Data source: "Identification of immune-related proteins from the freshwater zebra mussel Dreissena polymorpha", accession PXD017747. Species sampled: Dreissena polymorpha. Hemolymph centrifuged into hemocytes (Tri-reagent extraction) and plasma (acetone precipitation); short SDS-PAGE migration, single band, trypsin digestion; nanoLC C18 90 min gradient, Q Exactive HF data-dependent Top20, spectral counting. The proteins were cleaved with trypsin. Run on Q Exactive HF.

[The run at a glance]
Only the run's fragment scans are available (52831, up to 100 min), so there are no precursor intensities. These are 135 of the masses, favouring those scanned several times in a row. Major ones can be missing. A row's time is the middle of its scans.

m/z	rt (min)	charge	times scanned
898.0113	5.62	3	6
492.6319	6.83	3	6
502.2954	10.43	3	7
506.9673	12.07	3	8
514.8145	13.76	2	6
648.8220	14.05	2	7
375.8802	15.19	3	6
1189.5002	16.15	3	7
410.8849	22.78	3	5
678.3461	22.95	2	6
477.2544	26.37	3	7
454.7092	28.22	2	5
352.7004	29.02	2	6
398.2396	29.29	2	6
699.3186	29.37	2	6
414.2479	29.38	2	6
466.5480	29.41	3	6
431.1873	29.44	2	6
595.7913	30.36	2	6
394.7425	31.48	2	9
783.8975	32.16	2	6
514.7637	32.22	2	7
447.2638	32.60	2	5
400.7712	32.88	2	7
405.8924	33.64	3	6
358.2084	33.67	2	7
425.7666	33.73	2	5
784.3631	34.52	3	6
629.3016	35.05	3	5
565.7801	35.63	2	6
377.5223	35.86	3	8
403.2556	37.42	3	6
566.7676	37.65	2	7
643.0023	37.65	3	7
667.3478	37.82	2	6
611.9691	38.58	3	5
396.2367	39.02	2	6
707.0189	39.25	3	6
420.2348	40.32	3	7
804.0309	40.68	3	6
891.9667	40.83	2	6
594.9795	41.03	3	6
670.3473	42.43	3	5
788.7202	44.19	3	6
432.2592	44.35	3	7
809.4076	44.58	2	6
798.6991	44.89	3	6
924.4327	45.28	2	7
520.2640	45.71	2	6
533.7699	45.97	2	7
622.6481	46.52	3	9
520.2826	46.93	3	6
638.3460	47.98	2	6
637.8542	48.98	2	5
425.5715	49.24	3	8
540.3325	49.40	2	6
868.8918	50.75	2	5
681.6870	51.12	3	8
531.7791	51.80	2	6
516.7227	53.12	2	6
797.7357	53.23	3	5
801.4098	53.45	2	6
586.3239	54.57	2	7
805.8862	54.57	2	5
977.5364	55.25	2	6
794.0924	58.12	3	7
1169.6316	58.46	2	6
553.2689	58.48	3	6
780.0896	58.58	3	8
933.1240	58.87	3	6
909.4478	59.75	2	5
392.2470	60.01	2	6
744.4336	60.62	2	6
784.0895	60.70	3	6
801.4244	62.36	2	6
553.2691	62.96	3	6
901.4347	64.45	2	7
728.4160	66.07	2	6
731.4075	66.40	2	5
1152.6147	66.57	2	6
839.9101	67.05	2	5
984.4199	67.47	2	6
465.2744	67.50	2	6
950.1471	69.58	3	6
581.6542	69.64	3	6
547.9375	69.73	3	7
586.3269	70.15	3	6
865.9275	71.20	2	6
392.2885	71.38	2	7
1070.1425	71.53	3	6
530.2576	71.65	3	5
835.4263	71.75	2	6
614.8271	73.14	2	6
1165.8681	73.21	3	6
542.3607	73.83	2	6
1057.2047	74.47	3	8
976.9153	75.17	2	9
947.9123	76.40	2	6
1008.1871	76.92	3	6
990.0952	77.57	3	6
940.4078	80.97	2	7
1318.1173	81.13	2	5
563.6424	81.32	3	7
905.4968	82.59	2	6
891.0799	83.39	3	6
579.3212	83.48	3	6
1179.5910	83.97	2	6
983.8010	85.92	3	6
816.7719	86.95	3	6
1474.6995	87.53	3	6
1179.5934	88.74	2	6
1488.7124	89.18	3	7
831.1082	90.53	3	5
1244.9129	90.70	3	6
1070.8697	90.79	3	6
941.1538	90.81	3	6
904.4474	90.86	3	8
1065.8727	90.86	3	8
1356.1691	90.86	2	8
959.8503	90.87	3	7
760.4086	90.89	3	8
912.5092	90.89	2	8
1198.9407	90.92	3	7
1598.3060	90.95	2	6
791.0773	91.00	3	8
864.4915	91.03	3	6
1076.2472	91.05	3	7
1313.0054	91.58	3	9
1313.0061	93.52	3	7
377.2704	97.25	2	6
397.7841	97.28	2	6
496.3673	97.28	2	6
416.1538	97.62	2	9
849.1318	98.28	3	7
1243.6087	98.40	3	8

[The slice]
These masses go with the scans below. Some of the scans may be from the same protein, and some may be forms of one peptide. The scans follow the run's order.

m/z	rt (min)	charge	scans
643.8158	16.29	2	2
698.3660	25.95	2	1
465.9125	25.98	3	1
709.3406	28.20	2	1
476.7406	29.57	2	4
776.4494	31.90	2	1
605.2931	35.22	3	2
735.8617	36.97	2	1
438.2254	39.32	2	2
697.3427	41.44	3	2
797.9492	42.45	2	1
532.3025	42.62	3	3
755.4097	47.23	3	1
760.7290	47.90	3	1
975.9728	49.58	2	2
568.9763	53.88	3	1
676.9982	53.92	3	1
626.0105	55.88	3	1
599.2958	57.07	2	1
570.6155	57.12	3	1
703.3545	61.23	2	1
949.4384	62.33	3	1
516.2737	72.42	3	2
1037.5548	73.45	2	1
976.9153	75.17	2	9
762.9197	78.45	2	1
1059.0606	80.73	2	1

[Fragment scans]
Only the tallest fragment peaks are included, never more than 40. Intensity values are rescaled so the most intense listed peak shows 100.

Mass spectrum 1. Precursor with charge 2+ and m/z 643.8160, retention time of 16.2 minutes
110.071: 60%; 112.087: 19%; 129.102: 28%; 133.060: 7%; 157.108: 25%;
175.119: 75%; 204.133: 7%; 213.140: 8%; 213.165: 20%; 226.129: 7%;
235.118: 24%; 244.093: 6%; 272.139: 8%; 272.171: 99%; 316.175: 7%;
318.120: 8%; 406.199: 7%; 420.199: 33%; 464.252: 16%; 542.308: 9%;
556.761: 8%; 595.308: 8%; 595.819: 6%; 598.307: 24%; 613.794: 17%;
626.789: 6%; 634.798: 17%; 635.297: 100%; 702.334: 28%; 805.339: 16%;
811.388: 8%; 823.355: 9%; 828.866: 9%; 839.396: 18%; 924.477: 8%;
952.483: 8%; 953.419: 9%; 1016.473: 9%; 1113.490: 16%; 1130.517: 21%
Interpreted peaks: 175.119 is y1, 1016.473 is y8, 1130.517 is y9, 542.308 is b5, 702.334 is b6, 839.396 is b7, 420.199 is b7++, 952.483 is b8, 556.761 is b9++, 157.108 is y1-H2O, 318.120 is y2-NH3, 1113.490 is y9-NH3, 924.477 is a8, 634.798 is precursor-H2O++, 635.297 is precursor-NH3++, 110.071 is imm(H), 112.087 is imm(R-NH3)
Sequences that fit: {"RNSALC[Carbamidomethyl]HIC[Carbamidomethyl]R": "secure"}
Source protein: Saposin B-type domain-containing protein (DPMN_034941, A0A9D4M8H1)

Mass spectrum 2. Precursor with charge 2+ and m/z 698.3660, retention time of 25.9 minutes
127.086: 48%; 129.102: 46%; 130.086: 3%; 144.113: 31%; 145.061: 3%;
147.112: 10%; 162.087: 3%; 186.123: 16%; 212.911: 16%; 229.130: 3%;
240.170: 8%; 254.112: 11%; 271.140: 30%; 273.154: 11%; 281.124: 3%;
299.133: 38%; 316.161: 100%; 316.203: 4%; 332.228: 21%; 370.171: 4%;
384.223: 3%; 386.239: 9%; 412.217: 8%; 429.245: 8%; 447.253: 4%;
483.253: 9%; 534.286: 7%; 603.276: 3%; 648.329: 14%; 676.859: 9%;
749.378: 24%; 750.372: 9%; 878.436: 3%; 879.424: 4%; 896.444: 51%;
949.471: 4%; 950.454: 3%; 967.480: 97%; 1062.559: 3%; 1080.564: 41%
Interpreted peaks: 147.112 is y1, 332.228 is y3, 447.253 is y4, 534.286 is y5, 648.329 is y6, 749.378 is y7, 896.444 is y8, 967.480 is y9, 1080.564 is y10, 145.061 is b2, 316.161 is b3, 429.245 is b4, 949.471 is b9, 129.102 is y1-H2O, 130.086 is y1-NH3, 878.436 is y8-H2O, 879.424 is y8-NH3, 950.454 is y9-NH3, 1062.559 is y10-H2O, 299.133 is b3-NH3, 412.217 is b4-NH3, 483.253 is b5-NH3, 186.123 is internal-GK, 229.130 is internal-GK[Carbamyl]
Sequences that fit: {"SGK[Carbamyl]IAFTNSDGKK": "probable"}
Source protein: Uncharacterized protein (DPMN_074240, A0A9D4BDW3)

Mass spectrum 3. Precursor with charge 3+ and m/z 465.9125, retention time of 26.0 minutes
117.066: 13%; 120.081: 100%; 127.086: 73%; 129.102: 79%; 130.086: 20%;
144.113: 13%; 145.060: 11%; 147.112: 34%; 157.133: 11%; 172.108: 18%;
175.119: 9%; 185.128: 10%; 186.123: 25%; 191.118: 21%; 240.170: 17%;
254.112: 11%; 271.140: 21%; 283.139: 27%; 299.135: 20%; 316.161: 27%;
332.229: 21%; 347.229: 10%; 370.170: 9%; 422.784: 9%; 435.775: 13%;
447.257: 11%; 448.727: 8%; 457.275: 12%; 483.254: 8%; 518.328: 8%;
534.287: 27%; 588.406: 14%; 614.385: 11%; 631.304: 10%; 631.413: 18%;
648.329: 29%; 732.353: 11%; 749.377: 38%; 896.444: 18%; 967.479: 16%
The same neutral mass as scan 2, at another charge and at about the same time. The peaks in common include that scan's y1, y3, y4, y5, y6, y7, y8 and y9.
Interpreted peaks: 147.112 is y1, 332.229 is y3, 447.257 is y4, 534.287 is y5, 648.329 is y6, 749.377 is y7, 896.444 is y8, 448.727 is y8++, 967.479 is y9, 145.060 is b2, 316.161 is b3, 129.102 is y1-H2O, 130.086 is y1-NH3, 631.304 is y6-NH3, 732.353 is y7-NH3, 299.135 is b3-NH3, 483.254 is b5-NH3, 117.066 is a2, 157.133 is internal-IA-CO, 185.128 is internal-IA, 186.123 is internal-GK, 120.081 is imm(F)
Sequences that fit: {"SGK[Carbamyl]IAFTNSDGKK": "probable"}
Source protein: Uncharacterized protein (DPMN_074240, A0A9D4BDW3)

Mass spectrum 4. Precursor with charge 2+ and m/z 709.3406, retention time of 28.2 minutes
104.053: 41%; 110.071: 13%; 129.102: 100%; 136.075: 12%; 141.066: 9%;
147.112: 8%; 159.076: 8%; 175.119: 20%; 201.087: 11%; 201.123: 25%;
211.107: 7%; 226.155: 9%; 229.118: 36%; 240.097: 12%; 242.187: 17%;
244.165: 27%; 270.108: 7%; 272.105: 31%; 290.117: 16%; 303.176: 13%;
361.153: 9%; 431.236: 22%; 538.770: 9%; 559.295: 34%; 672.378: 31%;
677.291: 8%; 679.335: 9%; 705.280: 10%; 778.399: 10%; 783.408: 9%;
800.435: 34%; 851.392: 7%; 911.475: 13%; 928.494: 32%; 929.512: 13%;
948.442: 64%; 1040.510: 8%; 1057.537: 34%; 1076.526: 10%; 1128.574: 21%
Interpreted peaks: 175.119 is y1, 303.176 is y2, 431.236 is y3, 559.295 is y4, 672.378 is y5, 800.435 is y6, 928.494 is y7, 1057.537 is y8, 1128.574 is y9, 159.076 is b2, 290.117 is b3, 361.153 is b4, 783.408 is y6-NH3, 911.475 is y7-NH3, 1040.510 is y8-NH3, 141.066 is b2-H2O, 272.105 is b3-H2O, 201.087 is internal-AE, 104.053 is imm(M)
Sequences that fit: {"ASMAEQQLQQQR": "probable"}
Source protein: Mitochondrial import receptor subunit TOM22 homolog (DPMN_032865, A0A9D4M4K8)

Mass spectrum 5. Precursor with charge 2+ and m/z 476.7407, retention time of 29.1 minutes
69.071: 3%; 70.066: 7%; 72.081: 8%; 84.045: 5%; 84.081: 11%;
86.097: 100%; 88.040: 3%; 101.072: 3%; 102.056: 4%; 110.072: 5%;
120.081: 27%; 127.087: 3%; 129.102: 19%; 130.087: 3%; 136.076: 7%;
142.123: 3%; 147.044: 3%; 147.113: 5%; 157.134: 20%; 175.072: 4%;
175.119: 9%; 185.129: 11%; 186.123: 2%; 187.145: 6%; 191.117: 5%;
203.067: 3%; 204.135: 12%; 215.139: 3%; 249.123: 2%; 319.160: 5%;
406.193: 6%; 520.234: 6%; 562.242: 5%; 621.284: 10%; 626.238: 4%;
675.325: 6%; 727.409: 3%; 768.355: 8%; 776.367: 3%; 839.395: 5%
Interpreted peaks: 147.113 is y1, 204.135 is y2, 319.160 is y3, 406.193 is y4, 520.234 is y5, 621.284 is y6, 768.355 is y7, 839.395 is y8, 185.129 is b2, 129.102 is y1-H2O, 130.087 is y1-NH3, 186.123 is y2-H2O, 157.134 is a2, 175.072 is internal-SD-CO, 203.067 is internal-SD, 249.123 is internal-FT, 84.081 is imm(K-NH3), 86.097 is imm(L/I), 88.040 is imm(D), 120.081 is imm(F)
Sequences that fit: {"IAFTNSDGK": "secure"}
Source protein: Uncharacterized protein (DPMN_074240, A0A9D4BDW3)

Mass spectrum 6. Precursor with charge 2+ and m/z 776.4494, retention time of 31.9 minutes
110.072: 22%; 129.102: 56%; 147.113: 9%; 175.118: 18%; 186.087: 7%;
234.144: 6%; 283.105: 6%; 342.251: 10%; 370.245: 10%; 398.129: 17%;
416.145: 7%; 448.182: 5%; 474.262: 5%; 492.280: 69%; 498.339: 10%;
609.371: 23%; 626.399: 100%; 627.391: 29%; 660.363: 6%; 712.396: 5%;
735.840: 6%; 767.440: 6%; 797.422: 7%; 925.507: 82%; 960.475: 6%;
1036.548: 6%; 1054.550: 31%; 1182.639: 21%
Interpreted peaks: 175.118 is y1, 626.399 is y6, 925.507 is y9, 1054.550 is y10, 1182.639 is y11, 712.396 is y14++, 370.245 is b4, 498.339 is b5, 1036.548 is y10-H2O, 609.371 is b6-H2O, 342.251 is a4, 767.440 is precursor-H2O++
Sequences that fit: {"KAGLKEPSDPLVAAR": "probable"}
Source protein: glutathione transferase (DPMN_049577, A0A9D4CEL0)

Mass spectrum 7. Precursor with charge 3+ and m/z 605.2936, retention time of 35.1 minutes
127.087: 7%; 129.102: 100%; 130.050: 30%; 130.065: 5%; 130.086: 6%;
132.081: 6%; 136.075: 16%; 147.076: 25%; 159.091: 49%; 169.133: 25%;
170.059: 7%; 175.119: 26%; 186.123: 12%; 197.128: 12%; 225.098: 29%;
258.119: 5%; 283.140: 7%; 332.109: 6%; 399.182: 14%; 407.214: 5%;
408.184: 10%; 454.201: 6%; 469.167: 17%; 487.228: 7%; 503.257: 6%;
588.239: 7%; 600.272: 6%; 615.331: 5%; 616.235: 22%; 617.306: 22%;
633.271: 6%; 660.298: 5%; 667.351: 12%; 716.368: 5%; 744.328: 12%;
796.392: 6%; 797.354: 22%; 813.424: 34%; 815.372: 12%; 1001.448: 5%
Interpreted peaks: 147.076 is y1, 503.257 is y5, 617.306 is y6, 716.368 is y7, 813.424 is y8, 407.214 is y8++, 225.098 is b2, 469.167 is b4, 616.235 is b5, 744.328 is b6, 815.372 is b7, 408.184 is b7++, 1001.448 is b8, 130.050 is y1-NH3, 600.272 is y6-NH3, 796.392 is y8-NH3, 797.354 is b7-H2O, 399.182 is b7-H2O++, 588.239 is a5, 169.133 is internal-PV-CO, 186.123 is internal-GK, 197.128 is internal-PV, 332.109 is internal-SDE, 159.091 is imm(W)
Sequences that fit: {"HSDEFKAWPVNGNGKQ": "secure"}
Source protein: glutathione transferase (DPMN_049577, A0A9D4CEL0)

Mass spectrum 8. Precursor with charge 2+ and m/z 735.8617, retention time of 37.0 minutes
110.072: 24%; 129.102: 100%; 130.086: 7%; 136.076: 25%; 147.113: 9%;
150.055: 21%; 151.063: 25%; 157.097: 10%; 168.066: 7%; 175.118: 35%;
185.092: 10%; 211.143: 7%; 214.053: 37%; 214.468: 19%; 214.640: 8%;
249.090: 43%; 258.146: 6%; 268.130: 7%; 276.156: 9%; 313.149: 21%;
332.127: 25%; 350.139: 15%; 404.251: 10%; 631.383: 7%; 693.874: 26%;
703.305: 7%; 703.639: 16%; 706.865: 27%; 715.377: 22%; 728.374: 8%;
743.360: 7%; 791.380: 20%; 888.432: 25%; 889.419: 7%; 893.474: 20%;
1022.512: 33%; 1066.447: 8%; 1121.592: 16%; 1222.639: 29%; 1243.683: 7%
Interpreted peaks: 147.113 is y1, 276.156 is y2, 404.251 is y3, 631.383 is y5, 893.474 is y7, 1022.512 is y8, 1121.592 is y9, 1222.639 is y10, 249.090 is b2, 350.139 is b3, 129.102 is y1-H2O, 130.086 is y1-NH3, 258.146 is y2-H2O, 185.092 is b2-CH4SO, 332.127 is b3-H2O
Sequences that fit: {"TM[Oxidation]TVEFDNLKEK": "secure"}
Source protein: Uncharacterized protein (DPMN_074240, A0A9D4BDW3)

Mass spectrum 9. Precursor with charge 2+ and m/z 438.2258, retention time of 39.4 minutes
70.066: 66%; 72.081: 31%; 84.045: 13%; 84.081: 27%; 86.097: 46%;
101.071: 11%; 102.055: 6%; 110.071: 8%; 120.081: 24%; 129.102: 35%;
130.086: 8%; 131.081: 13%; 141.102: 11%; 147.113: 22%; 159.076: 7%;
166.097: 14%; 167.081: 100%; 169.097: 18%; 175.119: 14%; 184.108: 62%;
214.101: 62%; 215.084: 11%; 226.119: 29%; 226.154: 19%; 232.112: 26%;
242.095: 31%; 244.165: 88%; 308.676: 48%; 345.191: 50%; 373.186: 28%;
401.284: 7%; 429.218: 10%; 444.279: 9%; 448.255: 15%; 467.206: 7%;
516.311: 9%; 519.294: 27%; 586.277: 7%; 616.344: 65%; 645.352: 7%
Interpreted peaks: 147.113 is y1, 244.165 is y2, 448.255 is y4, 519.294 is y5, 616.344 is y6, 308.676 is y6++, 129.102 is y1-H2O, 130.086 is y1-NH3, 226.154 is y2-H2O, 242.095 is b2-H2O, 467.206 is b5-H2O, 101.071 is a1, 232.112 is a2, 429.218 is precursor-H2O++, 141.102 is internal-PA-CO, 169.097 is internal-PA, 226.119 is internal-PAG, 373.186 is internal-PAGF, 70.066 is imm(P), 84.045 is imm(Q-NH3), 84.081 is imm(K-NH3), 120.081 is imm(F)
Sequences that fit: {"QMPAGFPK": "secure"}
Source protein: Uncharacterized protein (DPMN_074240, A0A9D4BDW3)

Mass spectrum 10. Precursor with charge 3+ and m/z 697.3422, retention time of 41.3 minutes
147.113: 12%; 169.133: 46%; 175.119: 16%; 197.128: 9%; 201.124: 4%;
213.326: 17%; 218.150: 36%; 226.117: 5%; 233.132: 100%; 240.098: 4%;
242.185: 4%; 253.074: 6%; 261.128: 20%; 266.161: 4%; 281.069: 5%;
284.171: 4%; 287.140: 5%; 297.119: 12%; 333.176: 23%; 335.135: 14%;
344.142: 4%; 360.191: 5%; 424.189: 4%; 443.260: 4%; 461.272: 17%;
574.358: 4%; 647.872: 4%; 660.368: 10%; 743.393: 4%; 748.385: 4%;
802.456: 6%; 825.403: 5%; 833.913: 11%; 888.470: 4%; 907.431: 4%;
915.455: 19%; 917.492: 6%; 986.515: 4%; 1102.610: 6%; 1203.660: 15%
Interpreted peaks: 147.113 is y1, 218.150 is y2, 333.176 is y3, 461.272 is y4, 574.358 is y5, 917.492 is y8, 1102.610 is y10, 1203.660 is y11, 748.385 is y13++, 833.913 is y15++, 915.455 is y16++, 261.128 is b2, 424.189 is b3, 201.124 is y2-NH3, 443.260 is y4-H2O, 825.403 is y15-NH3++, 197.128 is b2-CH4SO, 360.191 is b3-CH4SO, 233.132 is a2, 242.185 is internal-IK, 335.135 is internal-YGN, 344.142 is internal-DDL
Sequences that fit: {"M[Oxidation]IYGNYETGKDDLIKDAK": "secure"}
Source protein: glutathione transferase (DPMN_049577, A0A9D4CEL0)

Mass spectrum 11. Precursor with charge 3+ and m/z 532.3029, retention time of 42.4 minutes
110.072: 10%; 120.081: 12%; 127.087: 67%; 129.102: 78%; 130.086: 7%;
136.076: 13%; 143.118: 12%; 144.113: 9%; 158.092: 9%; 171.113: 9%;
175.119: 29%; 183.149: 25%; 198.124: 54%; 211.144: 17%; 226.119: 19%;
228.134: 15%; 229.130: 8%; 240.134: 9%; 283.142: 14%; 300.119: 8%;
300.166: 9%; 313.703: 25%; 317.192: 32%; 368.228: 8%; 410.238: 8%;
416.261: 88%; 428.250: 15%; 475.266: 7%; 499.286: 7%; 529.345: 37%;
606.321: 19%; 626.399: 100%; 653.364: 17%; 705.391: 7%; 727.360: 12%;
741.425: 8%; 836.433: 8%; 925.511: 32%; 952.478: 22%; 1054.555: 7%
Against scan 6, this peptide measures about 43.00 Da heavier. Recurring here: scan 6's y1, y6, y9 and y10.
Interpreted peaks: 175.119 is y1, 317.192 is y3, 416.261 is y4, 529.345 is y5, 626.399 is y6, 313.703 is y6++, 741.425 is y7, 925.511 is y9, 1054.555 is y10, 158.092 is y1-NH3, 229.130 is y2-NH3, 300.166 is y3-NH3, 240.134 is b3-NH3, 120.081 is b3-H2O++, 653.364 is b6-NH3, 952.478 is b9-NH3, 143.118 is internal-GL-CO, 171.113 is internal-GL, 183.149 is internal-PL-CO, 211.144 is internal-PL, 300.119 is internal-PSD
Sequences that fit: {"KAGLK[Carbamyl]EPSDPLVAAR": "favoured", "[Carbamyl]-KAGLKEPSDPLVAAR": "outside chance", "K[Carbamyl]AGLKEPSDPLVAAR": "outside chance"}
The doubt is over which residue is modified.
Source protein: glutathione transferase (DPMN_049577, A0A9D4CEL0)

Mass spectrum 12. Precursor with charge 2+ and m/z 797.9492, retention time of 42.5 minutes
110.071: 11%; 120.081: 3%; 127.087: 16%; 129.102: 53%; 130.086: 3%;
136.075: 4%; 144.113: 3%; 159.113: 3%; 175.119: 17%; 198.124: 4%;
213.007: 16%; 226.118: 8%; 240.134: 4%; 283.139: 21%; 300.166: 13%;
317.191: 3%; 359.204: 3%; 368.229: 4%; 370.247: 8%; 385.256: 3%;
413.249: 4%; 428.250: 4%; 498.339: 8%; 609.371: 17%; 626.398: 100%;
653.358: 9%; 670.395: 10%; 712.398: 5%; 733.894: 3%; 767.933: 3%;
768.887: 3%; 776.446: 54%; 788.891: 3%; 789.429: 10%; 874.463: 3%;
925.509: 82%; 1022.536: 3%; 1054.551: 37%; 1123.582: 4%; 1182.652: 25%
Against scan 6, this peptide measures about 43.00 Da heavier. Recurring here: scan 6's y1, y6, y9, y10, y11 and y14++. Shifted by that mass: scan 6's b4 to 413.249.
Interpreted peaks: 175.119 is y1, 317.191 is y3, 626.398 is y6, 925.509 is y9, 1054.551 is y10, 1182.652 is y11, 712.398 is y14++, 300.166 is b3, 413.249 is b4, 670.395 is b6, 609.371 is y6-NH3, 226.118 is b2-NH3, 283.139 is b3-NH3, 653.358 is b6-NH3, 144.113 is a1, 385.256 is a4, 789.429 is precursor-NH3++, 370.247 is internal-AGLK, 428.250 is internal-GLKE
Sequences that fit: {"K[Carbamyl]AGLKEPSDPLVAAR": "probable"}
Source protein: glutathione transferase (DPMN_049577, A0A9D4CEL0)

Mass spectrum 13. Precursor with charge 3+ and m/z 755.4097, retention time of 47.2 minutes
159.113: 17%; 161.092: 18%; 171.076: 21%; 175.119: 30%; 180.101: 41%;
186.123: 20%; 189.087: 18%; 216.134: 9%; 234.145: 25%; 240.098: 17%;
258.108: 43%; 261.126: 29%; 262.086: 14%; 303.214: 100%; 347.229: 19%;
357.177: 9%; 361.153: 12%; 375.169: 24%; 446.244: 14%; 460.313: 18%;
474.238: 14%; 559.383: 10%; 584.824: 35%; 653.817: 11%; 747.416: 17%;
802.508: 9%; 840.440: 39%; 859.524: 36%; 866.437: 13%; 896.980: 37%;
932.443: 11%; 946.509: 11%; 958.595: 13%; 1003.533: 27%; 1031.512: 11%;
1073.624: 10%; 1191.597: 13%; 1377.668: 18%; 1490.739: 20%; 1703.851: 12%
Interpreted peaks: 234.145 is y2, 347.229 is y3, 460.313 is y4, 559.383 is y5, 802.508 is y8, 859.524 is y9, 958.595 is y10, 1073.624 is y11, 189.087 is b2, 1191.597 is b11, 653.817 is b12++, 216.134 is y2-H2O, 171.076 is b2-H2O, 258.108 is b3-H2O, 357.177 is b4-H2O, 161.092 is a2
Sequences that fit: {"STSVGKKPDQYDVGSGVVLLSK": "probable"}
Source protein: a variant or close relative of Uncharacterized protein (DPMN_074240, A0A9D4BDW3)

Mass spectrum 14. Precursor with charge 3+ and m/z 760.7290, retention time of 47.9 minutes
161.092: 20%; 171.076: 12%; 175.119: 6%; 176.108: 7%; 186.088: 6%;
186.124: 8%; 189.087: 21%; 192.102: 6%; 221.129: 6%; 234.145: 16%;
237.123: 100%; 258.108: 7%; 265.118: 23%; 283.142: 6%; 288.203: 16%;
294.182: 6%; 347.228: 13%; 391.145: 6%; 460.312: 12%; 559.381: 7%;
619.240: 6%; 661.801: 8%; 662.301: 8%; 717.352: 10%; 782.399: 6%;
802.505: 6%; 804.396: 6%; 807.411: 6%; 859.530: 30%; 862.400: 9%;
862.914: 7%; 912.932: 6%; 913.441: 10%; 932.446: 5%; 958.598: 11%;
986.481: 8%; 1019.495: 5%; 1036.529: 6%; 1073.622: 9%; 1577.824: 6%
Interpreted peaks: 234.145 is y2, 347.228 is y3, 460.312 is y4, 559.381 is y5, 802.505 is y8, 859.530 is y9, 958.598 is y10, 1073.622 is y11, 189.087 is b2, 391.145 is b4, 661.801 is b12++, 171.076 is b2-H2O, 258.108 is b3-H2O, 161.092 is a2, 619.240 is internal-PDQYD, 662.301 is b12++ isotope
Sequences that fit: {"STSDGKKPDQYDVGSGVVLLSK": "probable"}
Source protein: Uncharacterized protein (DPMN_074240, A0A9D4BDW3)

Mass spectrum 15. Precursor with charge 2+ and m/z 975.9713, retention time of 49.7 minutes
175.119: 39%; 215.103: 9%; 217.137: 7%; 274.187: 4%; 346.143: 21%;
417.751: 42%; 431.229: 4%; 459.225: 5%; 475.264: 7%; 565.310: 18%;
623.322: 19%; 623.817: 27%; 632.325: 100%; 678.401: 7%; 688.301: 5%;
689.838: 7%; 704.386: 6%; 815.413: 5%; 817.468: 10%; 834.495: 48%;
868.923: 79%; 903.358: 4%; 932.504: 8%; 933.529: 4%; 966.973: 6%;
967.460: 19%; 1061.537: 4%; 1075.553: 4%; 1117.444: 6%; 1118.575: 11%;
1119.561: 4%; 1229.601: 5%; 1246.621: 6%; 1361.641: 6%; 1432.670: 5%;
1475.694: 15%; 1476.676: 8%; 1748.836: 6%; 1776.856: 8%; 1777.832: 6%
Interpreted peaks: 175.119 is y1, 274.187 is y2, 565.310 is y5, 834.495 is y7, 475.264 is y8++, 632.325 is y11++, 689.838 is y12++, 868.923 is y15++, 215.103 is b2, 346.143 is b3, 459.225 is b4, 688.301 is b6, 1117.444 is b10, 704.386 is y6-NH3, 817.468 is y7-NH3, 1061.537 is y9-NH3, 1246.621 is y11-NH3, 623.322 is y11-H2O++, 623.817 is y11-NH3++, 1361.641 is y12-NH3, 1475.694 is y13-NH3, 431.229 is a4, 966.973 is precursor-H2O++, 967.460 is precursor-NH3++
Sequences that fit: {"VDMINDQGEDIRGAYVR": "secure"}
Source protein: glutathione transferase (DPMN_049577, A0A9D4CEL0)

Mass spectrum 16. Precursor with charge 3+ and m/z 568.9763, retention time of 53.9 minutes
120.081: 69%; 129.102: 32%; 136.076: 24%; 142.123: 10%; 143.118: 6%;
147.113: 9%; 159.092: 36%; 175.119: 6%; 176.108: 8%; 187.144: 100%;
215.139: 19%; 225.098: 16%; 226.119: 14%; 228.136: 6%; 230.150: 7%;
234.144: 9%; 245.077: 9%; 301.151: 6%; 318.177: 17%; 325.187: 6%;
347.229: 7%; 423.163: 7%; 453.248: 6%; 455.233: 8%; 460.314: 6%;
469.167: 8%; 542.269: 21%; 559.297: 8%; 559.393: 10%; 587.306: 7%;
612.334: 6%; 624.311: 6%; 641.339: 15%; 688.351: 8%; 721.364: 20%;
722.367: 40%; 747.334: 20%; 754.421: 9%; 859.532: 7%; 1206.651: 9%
Against scan 13, the neutral mass is about 559.30 Da lighter. The peaks in common include that scan's y2, y3, y4 and y9.
Interpreted peaks: 147.113 is y1, 234.144 is y2, 347.229 is y3, 460.314 is y4, 859.532 is y9, 747.334 is b6, 129.102 is y1-H2O, 226.119 is b4-H2O++, 136.076 is imm(Y)
Sequences that fit: {"KPDQYDVGSGVVLLSK": "probable"}
Source protein: Uncharacterized protein (DPMN_074240, A0A9D4BDW3)

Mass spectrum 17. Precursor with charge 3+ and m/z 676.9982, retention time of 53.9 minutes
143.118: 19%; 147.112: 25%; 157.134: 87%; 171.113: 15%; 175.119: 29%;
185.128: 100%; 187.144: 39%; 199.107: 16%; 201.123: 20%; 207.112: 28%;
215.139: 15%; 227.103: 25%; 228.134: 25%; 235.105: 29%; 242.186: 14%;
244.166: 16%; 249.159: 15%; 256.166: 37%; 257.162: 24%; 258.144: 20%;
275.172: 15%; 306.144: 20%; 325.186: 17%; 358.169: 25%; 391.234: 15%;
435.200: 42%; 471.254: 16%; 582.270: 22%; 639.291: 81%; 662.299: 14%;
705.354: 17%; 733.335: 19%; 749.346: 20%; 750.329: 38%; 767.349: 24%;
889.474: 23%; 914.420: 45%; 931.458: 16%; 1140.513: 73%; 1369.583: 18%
Interpreted peaks: 147.112 is y1, 275.172 is y2, 435.200 is y3, 582.270 is y4, 639.291 is y5, 767.349 is y6, 914.420 is y7, 1140.513 is y9, 1369.583 is y11, 749.346 is y12++, 185.128 is b2, 256.166 is b3, 889.474 is b8, 257.162 is y2-H2O, 258.144 is y2-NH3, 750.329 is y6-NH3, 157.134 is a2, 199.107 is internal-PE-CO, 207.112 is internal-AY-CO, 227.103 is internal-PE, 235.105 is internal-AY, 242.186 is internal-IK, 306.144 is internal-AAY, 358.169 is internal-KND, 471.254 is internal-IKND
Sequences that fit: {"LAAYIKNDPEFQGFC[Carbamidomethyl]QK": "secure"}
Source protein: Saposin B-type domain-containing protein (DPMN_034941, A0A9D4M8H1)

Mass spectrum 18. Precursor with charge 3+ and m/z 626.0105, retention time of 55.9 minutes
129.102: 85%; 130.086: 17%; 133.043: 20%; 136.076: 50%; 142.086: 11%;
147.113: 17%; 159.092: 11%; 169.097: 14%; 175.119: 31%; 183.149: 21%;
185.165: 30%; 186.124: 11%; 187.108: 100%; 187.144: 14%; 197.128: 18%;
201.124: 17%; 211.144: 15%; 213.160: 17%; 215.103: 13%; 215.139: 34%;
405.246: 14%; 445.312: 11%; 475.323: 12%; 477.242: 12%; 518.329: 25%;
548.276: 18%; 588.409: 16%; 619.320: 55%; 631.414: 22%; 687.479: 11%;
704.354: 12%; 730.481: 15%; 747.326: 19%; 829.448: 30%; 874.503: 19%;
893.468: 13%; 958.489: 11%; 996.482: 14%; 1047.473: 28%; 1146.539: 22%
Interpreted peaks: 147.113 is y1, 405.246 is y3, 518.329 is y4, 631.414 is y5, 730.481 is y6, 747.326 is b6, 1047.473 is b10, 1146.539 is b11, 129.102 is y1-H2O, 130.086 is y1-NH3, 136.076 is imm(Y)
Sequences that fit: {"KPDQYDVGSGVVLLSK[Carbamyl]K": "uncertain"}
Source protein: Uncharacterized protein (DPMN_074240, A0A9D4BDW3), if the peptide is right

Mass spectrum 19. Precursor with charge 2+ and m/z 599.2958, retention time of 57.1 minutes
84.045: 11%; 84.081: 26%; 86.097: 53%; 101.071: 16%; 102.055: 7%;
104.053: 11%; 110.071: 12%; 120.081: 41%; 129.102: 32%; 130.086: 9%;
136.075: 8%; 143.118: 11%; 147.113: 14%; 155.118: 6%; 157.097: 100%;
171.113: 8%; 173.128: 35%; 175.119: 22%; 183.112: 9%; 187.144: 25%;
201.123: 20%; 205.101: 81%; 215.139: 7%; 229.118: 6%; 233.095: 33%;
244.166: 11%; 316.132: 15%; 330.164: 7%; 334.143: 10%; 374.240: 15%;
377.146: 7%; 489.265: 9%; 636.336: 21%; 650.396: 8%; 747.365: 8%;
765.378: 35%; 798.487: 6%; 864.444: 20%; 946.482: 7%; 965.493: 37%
Interpreted peaks: 147.113 is y1, 374.240 is y3, 489.265 is y4, 636.336 is y5, 765.378 is y6, 864.444 is y7, 965.493 is y8, 233.095 is b2, 334.143 is b3, 129.102 is y1-H2O, 130.086 is y1-NH3, 747.365 is y6-H2O, 316.132 is b3-H2O, 205.101 is a2, 173.128 is internal-TV-CO, 183.112 is internal-TV-H2O, 201.123 is internal-TV, 229.118 is internal-VE, 330.164 is internal-TVE, 377.146 is internal-FDN, 84.045 is imm(E-H2O), 84.081 is imm(K-NH3), 86.097 is imm(L/I), 102.055 is imm(E), 104.053 is imm(M), 120.081 is imm(F)
Sequences that fit: {"TMTVEFDNLK": "secure"}
Source protein: Uncharacterized protein (DPMN_074240, A0A9D4BDW3)

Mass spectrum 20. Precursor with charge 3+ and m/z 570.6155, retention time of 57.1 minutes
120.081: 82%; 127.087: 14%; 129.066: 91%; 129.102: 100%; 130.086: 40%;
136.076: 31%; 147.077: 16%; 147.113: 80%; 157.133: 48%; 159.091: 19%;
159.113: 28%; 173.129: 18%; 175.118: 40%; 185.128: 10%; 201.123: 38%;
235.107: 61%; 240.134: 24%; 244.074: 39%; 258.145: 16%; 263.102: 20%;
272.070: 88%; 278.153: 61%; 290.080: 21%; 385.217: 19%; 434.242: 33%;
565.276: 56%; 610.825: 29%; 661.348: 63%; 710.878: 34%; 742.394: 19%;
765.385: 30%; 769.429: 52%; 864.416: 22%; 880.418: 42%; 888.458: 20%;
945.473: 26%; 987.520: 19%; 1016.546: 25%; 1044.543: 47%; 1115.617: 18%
Interpreted peaks: 147.113 is y1, 278.153 is y2, 434.242 is y4, 610.825 is y11++, 661.348 is y12++, 710.878 is y13++, 290.080 is b2, 129.102 is y1-H2O, 130.086 is y1-NH3, 272.070 is b2-H2O, 120.081 is imm(F)
Sequences that fit: {"EC[Carbamidomethyl]VTSLRPFADGVMK": "secure"}
Source protein: Saposin B-type domain-containing protein (DPMN_034941, A0A9D4M8H1)

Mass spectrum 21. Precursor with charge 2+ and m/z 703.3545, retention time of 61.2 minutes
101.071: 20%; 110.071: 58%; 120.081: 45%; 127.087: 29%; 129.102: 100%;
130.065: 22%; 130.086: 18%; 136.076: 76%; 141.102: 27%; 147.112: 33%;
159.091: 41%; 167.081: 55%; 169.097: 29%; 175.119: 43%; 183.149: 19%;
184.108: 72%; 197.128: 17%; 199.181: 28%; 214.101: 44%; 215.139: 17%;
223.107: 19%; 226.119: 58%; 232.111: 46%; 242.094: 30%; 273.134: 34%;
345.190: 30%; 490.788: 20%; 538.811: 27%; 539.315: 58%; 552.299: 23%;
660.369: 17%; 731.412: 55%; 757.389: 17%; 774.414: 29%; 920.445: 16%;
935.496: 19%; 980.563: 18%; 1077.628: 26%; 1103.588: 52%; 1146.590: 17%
Interpreted peaks: nothing assigned
Sequences that fit: no reliable match

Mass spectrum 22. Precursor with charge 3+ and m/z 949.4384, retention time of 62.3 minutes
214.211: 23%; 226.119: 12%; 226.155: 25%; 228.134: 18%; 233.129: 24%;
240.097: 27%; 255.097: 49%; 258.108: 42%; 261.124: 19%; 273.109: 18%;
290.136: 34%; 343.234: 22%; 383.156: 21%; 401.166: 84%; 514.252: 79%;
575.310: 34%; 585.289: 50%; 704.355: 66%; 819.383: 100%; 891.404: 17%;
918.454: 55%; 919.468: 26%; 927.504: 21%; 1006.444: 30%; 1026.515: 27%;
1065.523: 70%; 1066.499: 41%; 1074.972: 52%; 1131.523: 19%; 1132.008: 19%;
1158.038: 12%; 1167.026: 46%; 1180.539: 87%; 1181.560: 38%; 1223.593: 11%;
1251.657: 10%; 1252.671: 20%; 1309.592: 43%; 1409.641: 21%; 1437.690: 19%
Interpreted peaks: 575.310 is y5, 704.355 is y6, 819.383 is y7, 918.454 is y8, 1065.523 is y9, 1180.539 is y10, 1309.592 is y11, 1437.690 is y12, 1006.444 is y17++, 1074.972 is y18++, 1131.523 is y19++, 1167.026 is y20++, 1223.593 is y21++, 273.109 is b2, 401.166 is b3, 514.252 is b4, 585.289 is b5, 1409.641 is b12, 891.404 is b15++, 1158.038 is y20-H2O++, 255.097 is b2-H2O, 383.156 is b3-H2O, 240.097 is internal-EQ-H2O, 258.108 is internal-EQ
Sequences that fit: {"[Acetyl]-TEQLAIHSNEEDKEDFVDESIAER": "secure"}
Source protein: Mitochondrial import receptor subunit TOM22 homolog (DPMN_032865, A0A9D4M4K8)

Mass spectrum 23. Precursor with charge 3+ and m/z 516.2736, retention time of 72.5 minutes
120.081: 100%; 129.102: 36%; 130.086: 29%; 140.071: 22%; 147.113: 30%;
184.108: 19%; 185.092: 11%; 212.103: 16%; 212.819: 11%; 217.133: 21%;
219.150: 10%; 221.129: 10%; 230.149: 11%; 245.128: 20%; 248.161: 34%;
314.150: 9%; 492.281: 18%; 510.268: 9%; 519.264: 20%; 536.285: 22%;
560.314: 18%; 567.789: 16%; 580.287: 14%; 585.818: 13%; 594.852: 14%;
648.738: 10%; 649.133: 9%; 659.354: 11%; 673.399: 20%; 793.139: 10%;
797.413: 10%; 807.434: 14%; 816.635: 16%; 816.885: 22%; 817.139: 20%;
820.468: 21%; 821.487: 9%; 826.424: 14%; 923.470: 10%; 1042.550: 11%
Interpreted peaks: 147.113 is y1, 248.161 is y2, 492.281 is y4, 536.285 is y8++, 585.818 is y9++, 659.354 is y10++, 129.102 is y1-H2O, 130.086 is y1-NH3, 230.149 is y2-H2O, 212.103 is b2-H2O, 519.264 is b8-H2O++, 567.789 is b9-H2O++, 510.268 is precursor-H2O+++, 217.133 is internal-PF-CO, 245.128 is internal-PF, 580.287 is internal-FRFE, 120.081 is imm(F)
Sequences that fit: {"QTFVFRFEPFTK": "secure"}
Source protein: Uncharacterized protein (DPMN_074240, A0A9D4BDW3)

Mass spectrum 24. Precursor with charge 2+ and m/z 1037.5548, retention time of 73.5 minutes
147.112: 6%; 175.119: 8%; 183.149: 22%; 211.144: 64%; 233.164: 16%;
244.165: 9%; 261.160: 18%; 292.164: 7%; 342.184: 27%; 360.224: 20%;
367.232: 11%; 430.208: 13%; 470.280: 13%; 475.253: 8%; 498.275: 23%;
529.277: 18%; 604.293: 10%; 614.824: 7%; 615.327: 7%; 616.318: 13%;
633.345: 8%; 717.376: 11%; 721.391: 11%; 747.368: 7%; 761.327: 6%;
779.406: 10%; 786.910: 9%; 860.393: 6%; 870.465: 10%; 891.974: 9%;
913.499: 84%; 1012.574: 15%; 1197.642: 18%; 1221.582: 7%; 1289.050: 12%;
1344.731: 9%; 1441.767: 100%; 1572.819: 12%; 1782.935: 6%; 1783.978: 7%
Interpreted peaks: 147.112 is y1, 360.224 is y4, 475.253 is y5, 604.293 is y6, 717.376 is y7, 913.499 is y9, 1012.574 is y10, 1197.642 is y12, 1344.731 is y13, 1441.767 is y14, 721.391 is y14++, 1572.819 is y15, 786.910 is y15++, 1782.935 is y17, 891.974 is y17++, 292.164 is b2, 633.345 is b5, 498.275 is y10-NH3++, 615.327 is b5-H2O, 616.318 is b5-NH3, 183.149 is internal-PL-CO, 211.144 is internal-PL, 342.184 is internal-PLM, 430.208 is internal-PFGQ, 470.280 is internal-KPLM, 529.277 is internal-PFGQV
Sequences that fit: {"YKPLMPFGQVPVIEDGGVK": "secure"}
Source protein: glutathione transferase (DPMN_049577, A0A9D4CEL0)

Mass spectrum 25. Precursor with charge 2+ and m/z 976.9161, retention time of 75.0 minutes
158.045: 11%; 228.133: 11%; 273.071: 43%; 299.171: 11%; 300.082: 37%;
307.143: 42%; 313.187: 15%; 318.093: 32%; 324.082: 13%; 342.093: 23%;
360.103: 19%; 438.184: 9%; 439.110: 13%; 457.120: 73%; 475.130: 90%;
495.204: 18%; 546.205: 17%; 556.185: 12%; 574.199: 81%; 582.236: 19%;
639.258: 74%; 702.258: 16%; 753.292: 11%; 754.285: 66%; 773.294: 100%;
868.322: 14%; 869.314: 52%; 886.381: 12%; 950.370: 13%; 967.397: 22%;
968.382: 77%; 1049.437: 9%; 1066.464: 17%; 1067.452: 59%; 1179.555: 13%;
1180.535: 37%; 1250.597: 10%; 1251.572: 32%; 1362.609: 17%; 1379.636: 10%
Interpreted peaks: nothing assigned
Sequences that fit: no peptide assigned

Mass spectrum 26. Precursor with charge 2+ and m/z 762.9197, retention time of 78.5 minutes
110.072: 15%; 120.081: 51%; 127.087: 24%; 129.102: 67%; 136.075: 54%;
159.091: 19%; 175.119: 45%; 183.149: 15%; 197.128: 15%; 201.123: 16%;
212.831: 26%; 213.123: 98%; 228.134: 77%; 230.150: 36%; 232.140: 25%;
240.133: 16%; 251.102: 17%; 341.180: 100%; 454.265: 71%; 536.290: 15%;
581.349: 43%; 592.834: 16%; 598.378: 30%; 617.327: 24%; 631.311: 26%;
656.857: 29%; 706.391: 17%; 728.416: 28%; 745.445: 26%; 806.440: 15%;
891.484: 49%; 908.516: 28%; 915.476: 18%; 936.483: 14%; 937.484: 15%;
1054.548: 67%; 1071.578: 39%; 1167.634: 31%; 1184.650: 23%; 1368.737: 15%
Interpreted peaks: 175.119 is y1, 232.140 is y2, 598.378 is y5, 745.445 is y6, 908.516 is y7, 1071.578 is y8, 536.290 is y8++, 1184.650 is y9, 592.834 is y9++, 656.857 is y10++, 706.391 is y11++, 213.123 is b2, 341.180 is b3, 454.265 is b4, 617.327 is b5, 581.349 is y5-NH3, 728.416 is y6-NH3, 891.484 is y7-NH3, 1054.548 is y8-NH3, 1167.634 is y9-NH3, 228.134 is internal-VQ, 120.081 is imm(F), 136.075 is imm(Y)
Sequences that fit: {"[Acetyl]-AVQLYYFPIRGR": "secure"}
Source protein: glutathione transferase (DPMN_049577, A0A9D4CEL0)

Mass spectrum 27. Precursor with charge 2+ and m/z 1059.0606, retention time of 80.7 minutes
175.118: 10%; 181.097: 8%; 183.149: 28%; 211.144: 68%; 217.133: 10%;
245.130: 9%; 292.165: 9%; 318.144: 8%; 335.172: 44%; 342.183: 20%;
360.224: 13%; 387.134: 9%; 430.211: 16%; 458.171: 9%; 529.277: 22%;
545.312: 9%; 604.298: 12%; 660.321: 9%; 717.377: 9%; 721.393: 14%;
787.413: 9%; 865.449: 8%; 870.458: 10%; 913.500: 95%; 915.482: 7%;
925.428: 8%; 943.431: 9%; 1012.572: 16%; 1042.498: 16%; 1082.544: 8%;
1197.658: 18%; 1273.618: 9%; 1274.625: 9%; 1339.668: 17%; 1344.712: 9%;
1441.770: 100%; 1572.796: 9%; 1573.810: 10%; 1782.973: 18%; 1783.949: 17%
Compared with scan 24, this peptide measures about 43.01 Da heavier. The peaks in common include that scan's y9, y10, y12, y13, y14, y14++, y15 and y17. Shifted by that mass: that scan's b2 to 335.172.
Interpreted peaks: 360.224 is y4, 604.298 is y6, 717.377 is y7, 913.500 is y9, 1012.572 is y10, 1197.658 is y12, 1344.712 is y13, 1441.770 is y14, 721.393 is y14++, 1572.796 is y15, 1782.973 is y17, 335.172 is b2, 545.312 is b4, 318.144 is b2-NH3, 870.458 is b15-H2O++, 183.149 is internal-PL-CO, 211.144 is internal-PL, 245.130 is internal-LM, 342.183 is internal-PLM, 430.211 is internal-PFGQ, 529.277 is internal-PFGQV, 1573.810 is y15 isotope
Sequences that fit: {"YK[Carbamyl]PLMPFGQVPVIEDGGVK": "probable"}
Source protein: glutathione transferase (DPMN_049577, A0A9D4CEL0)

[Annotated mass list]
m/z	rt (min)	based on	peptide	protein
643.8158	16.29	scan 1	RNSALC[Carbamidomethyl]HIC[Carbamidomethyl]R	Saposin B-type domain-containing protein (A0A9D4M8H1)
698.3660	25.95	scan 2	SGK[Carbamyl]IAFTNSDGKK	Uncharacterized protein (A0A9D4BDW3)
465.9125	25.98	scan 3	SGK[Carbamyl]IAFTNSDGKK	Uncharacterized protein (A0A9D4BDW3)
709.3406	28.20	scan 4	ASMAEQQLQQQR	Mitochondrial import receptor subunit TOM22 homolog (A0A9D4M4K8)
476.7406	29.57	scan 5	IAFTNSDGK	Uncharacterized protein (A0A9D4BDW3)
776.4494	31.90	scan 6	KAGLKEPSDPLVAAR	glutathione transferase (A0A9D4CEL0)
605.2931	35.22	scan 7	HSDEFKAWPVNGNGKQ	glutathione transferase (A0A9D4CEL0)
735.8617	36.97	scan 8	TM[Oxidation]TVEFDNLKEK	Uncharacterized protein (A0A9D4BDW3)
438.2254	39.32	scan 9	QMPAGFPK	Uncharacterized protein (A0A9D4BDW3)
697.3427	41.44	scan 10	M[Oxidation]IYGNYETGKDDLIKDAK	glutathione transferase (A0A9D4CEL0)
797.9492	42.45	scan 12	K[Carbamyl]AGLKEPSDPLVAAR	glutathione transferase (A0A9D4CEL0)
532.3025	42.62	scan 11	KAGLK[Carbamyl]EPSDPLVAAR (site uncertain)	glutathione transferase (A0A9D4CEL0)
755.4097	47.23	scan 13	STSVGKKPDQYDVGSGVVLLSK	a variant or close relative of Uncharacterized protein (A0A9D4BDW3)
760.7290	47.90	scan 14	STSDGKKPDQYDVGSGVVLLSK	Uncharacterized protein (A0A9D4BDW3)
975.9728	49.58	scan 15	VDMINDQGEDIRGAYVR	glutathione transferase (A0A9D4CEL0)
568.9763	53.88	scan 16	KPDQYDVGSGVVLLSK	Uncharacterized protein (A0A9D4BDW3)
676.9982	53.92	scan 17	LAAYIKNDPEFQGFC[Carbamidomethyl]QK	Saposin B-type domain-containing protein (A0A9D4M8H1)
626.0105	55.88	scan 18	KPDQYDVGSGVVLLSK[Carbamyl]K (only a guess)	Uncharacterized protein (A0A9D4BDW3), if the peptide is right
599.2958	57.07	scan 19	TMTVEFDNLK	Uncharacterized protein (A0A9D4BDW3)
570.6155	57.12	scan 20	EC[Carbamidomethyl]VTSLRPFADGVMK	Saposin B-type domain-containing protein (A0A9D4M8H1)
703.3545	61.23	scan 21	unknown	-
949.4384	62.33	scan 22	[Acetyl]-TEQLAIHSNEEDKEDFVDESIAER	Mitochondrial import receptor subunit TOM22 homolog (A0A9D4M4K8)
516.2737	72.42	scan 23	QTFVFRFEPFTK	Uncharacterized protein (A0A9D4BDW3)
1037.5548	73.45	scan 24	YKPLMPFGQVPVIEDGGVK	glutathione transferase (A0A9D4CEL0)
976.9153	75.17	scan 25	unknown	-
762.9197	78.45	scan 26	[Acetyl]-AVQLYYFPIRGR	glutathione transferase (A0A9D4CEL0)
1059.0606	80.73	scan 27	YK[Carbamyl]PLMPFGQVPVIEDGGVK	glutathione transferase (A0A9D4CEL0)

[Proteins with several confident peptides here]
- Scans 1, 17 and 20: 3 peptides of Saposin B-type domain-containing protein (DPMN_034941, A0A9D4M8H1). These scans cover residues 76-85 and 207-238 of its 249 residues.
- Scans 2, 3, 5, 8, 9, 13, 14, 16, 19 and 23: 9 peptides of Uncharacterized protein (DPMN_074240, A0A9D4BDW3) or of its close relatives. Scan 18 may belong here too.
- Scans 4 and 22: 2 peptides of Mitochondrial import receptor subunit TOM22 homolog (DPMN_032865, A0A9D4M4K8). These scans cover residues 2-25 and 84-95 of its 125 residues.
- Scans 6, 7, 10, 11, 12, 15, 24, 26 and 27: 6 peptides of glutathione transferase (DPMN_049577, A0A9D4CEL0). These scans cover residues 170-181, 209-227, 241-290 and 358-373 of its 373 residues.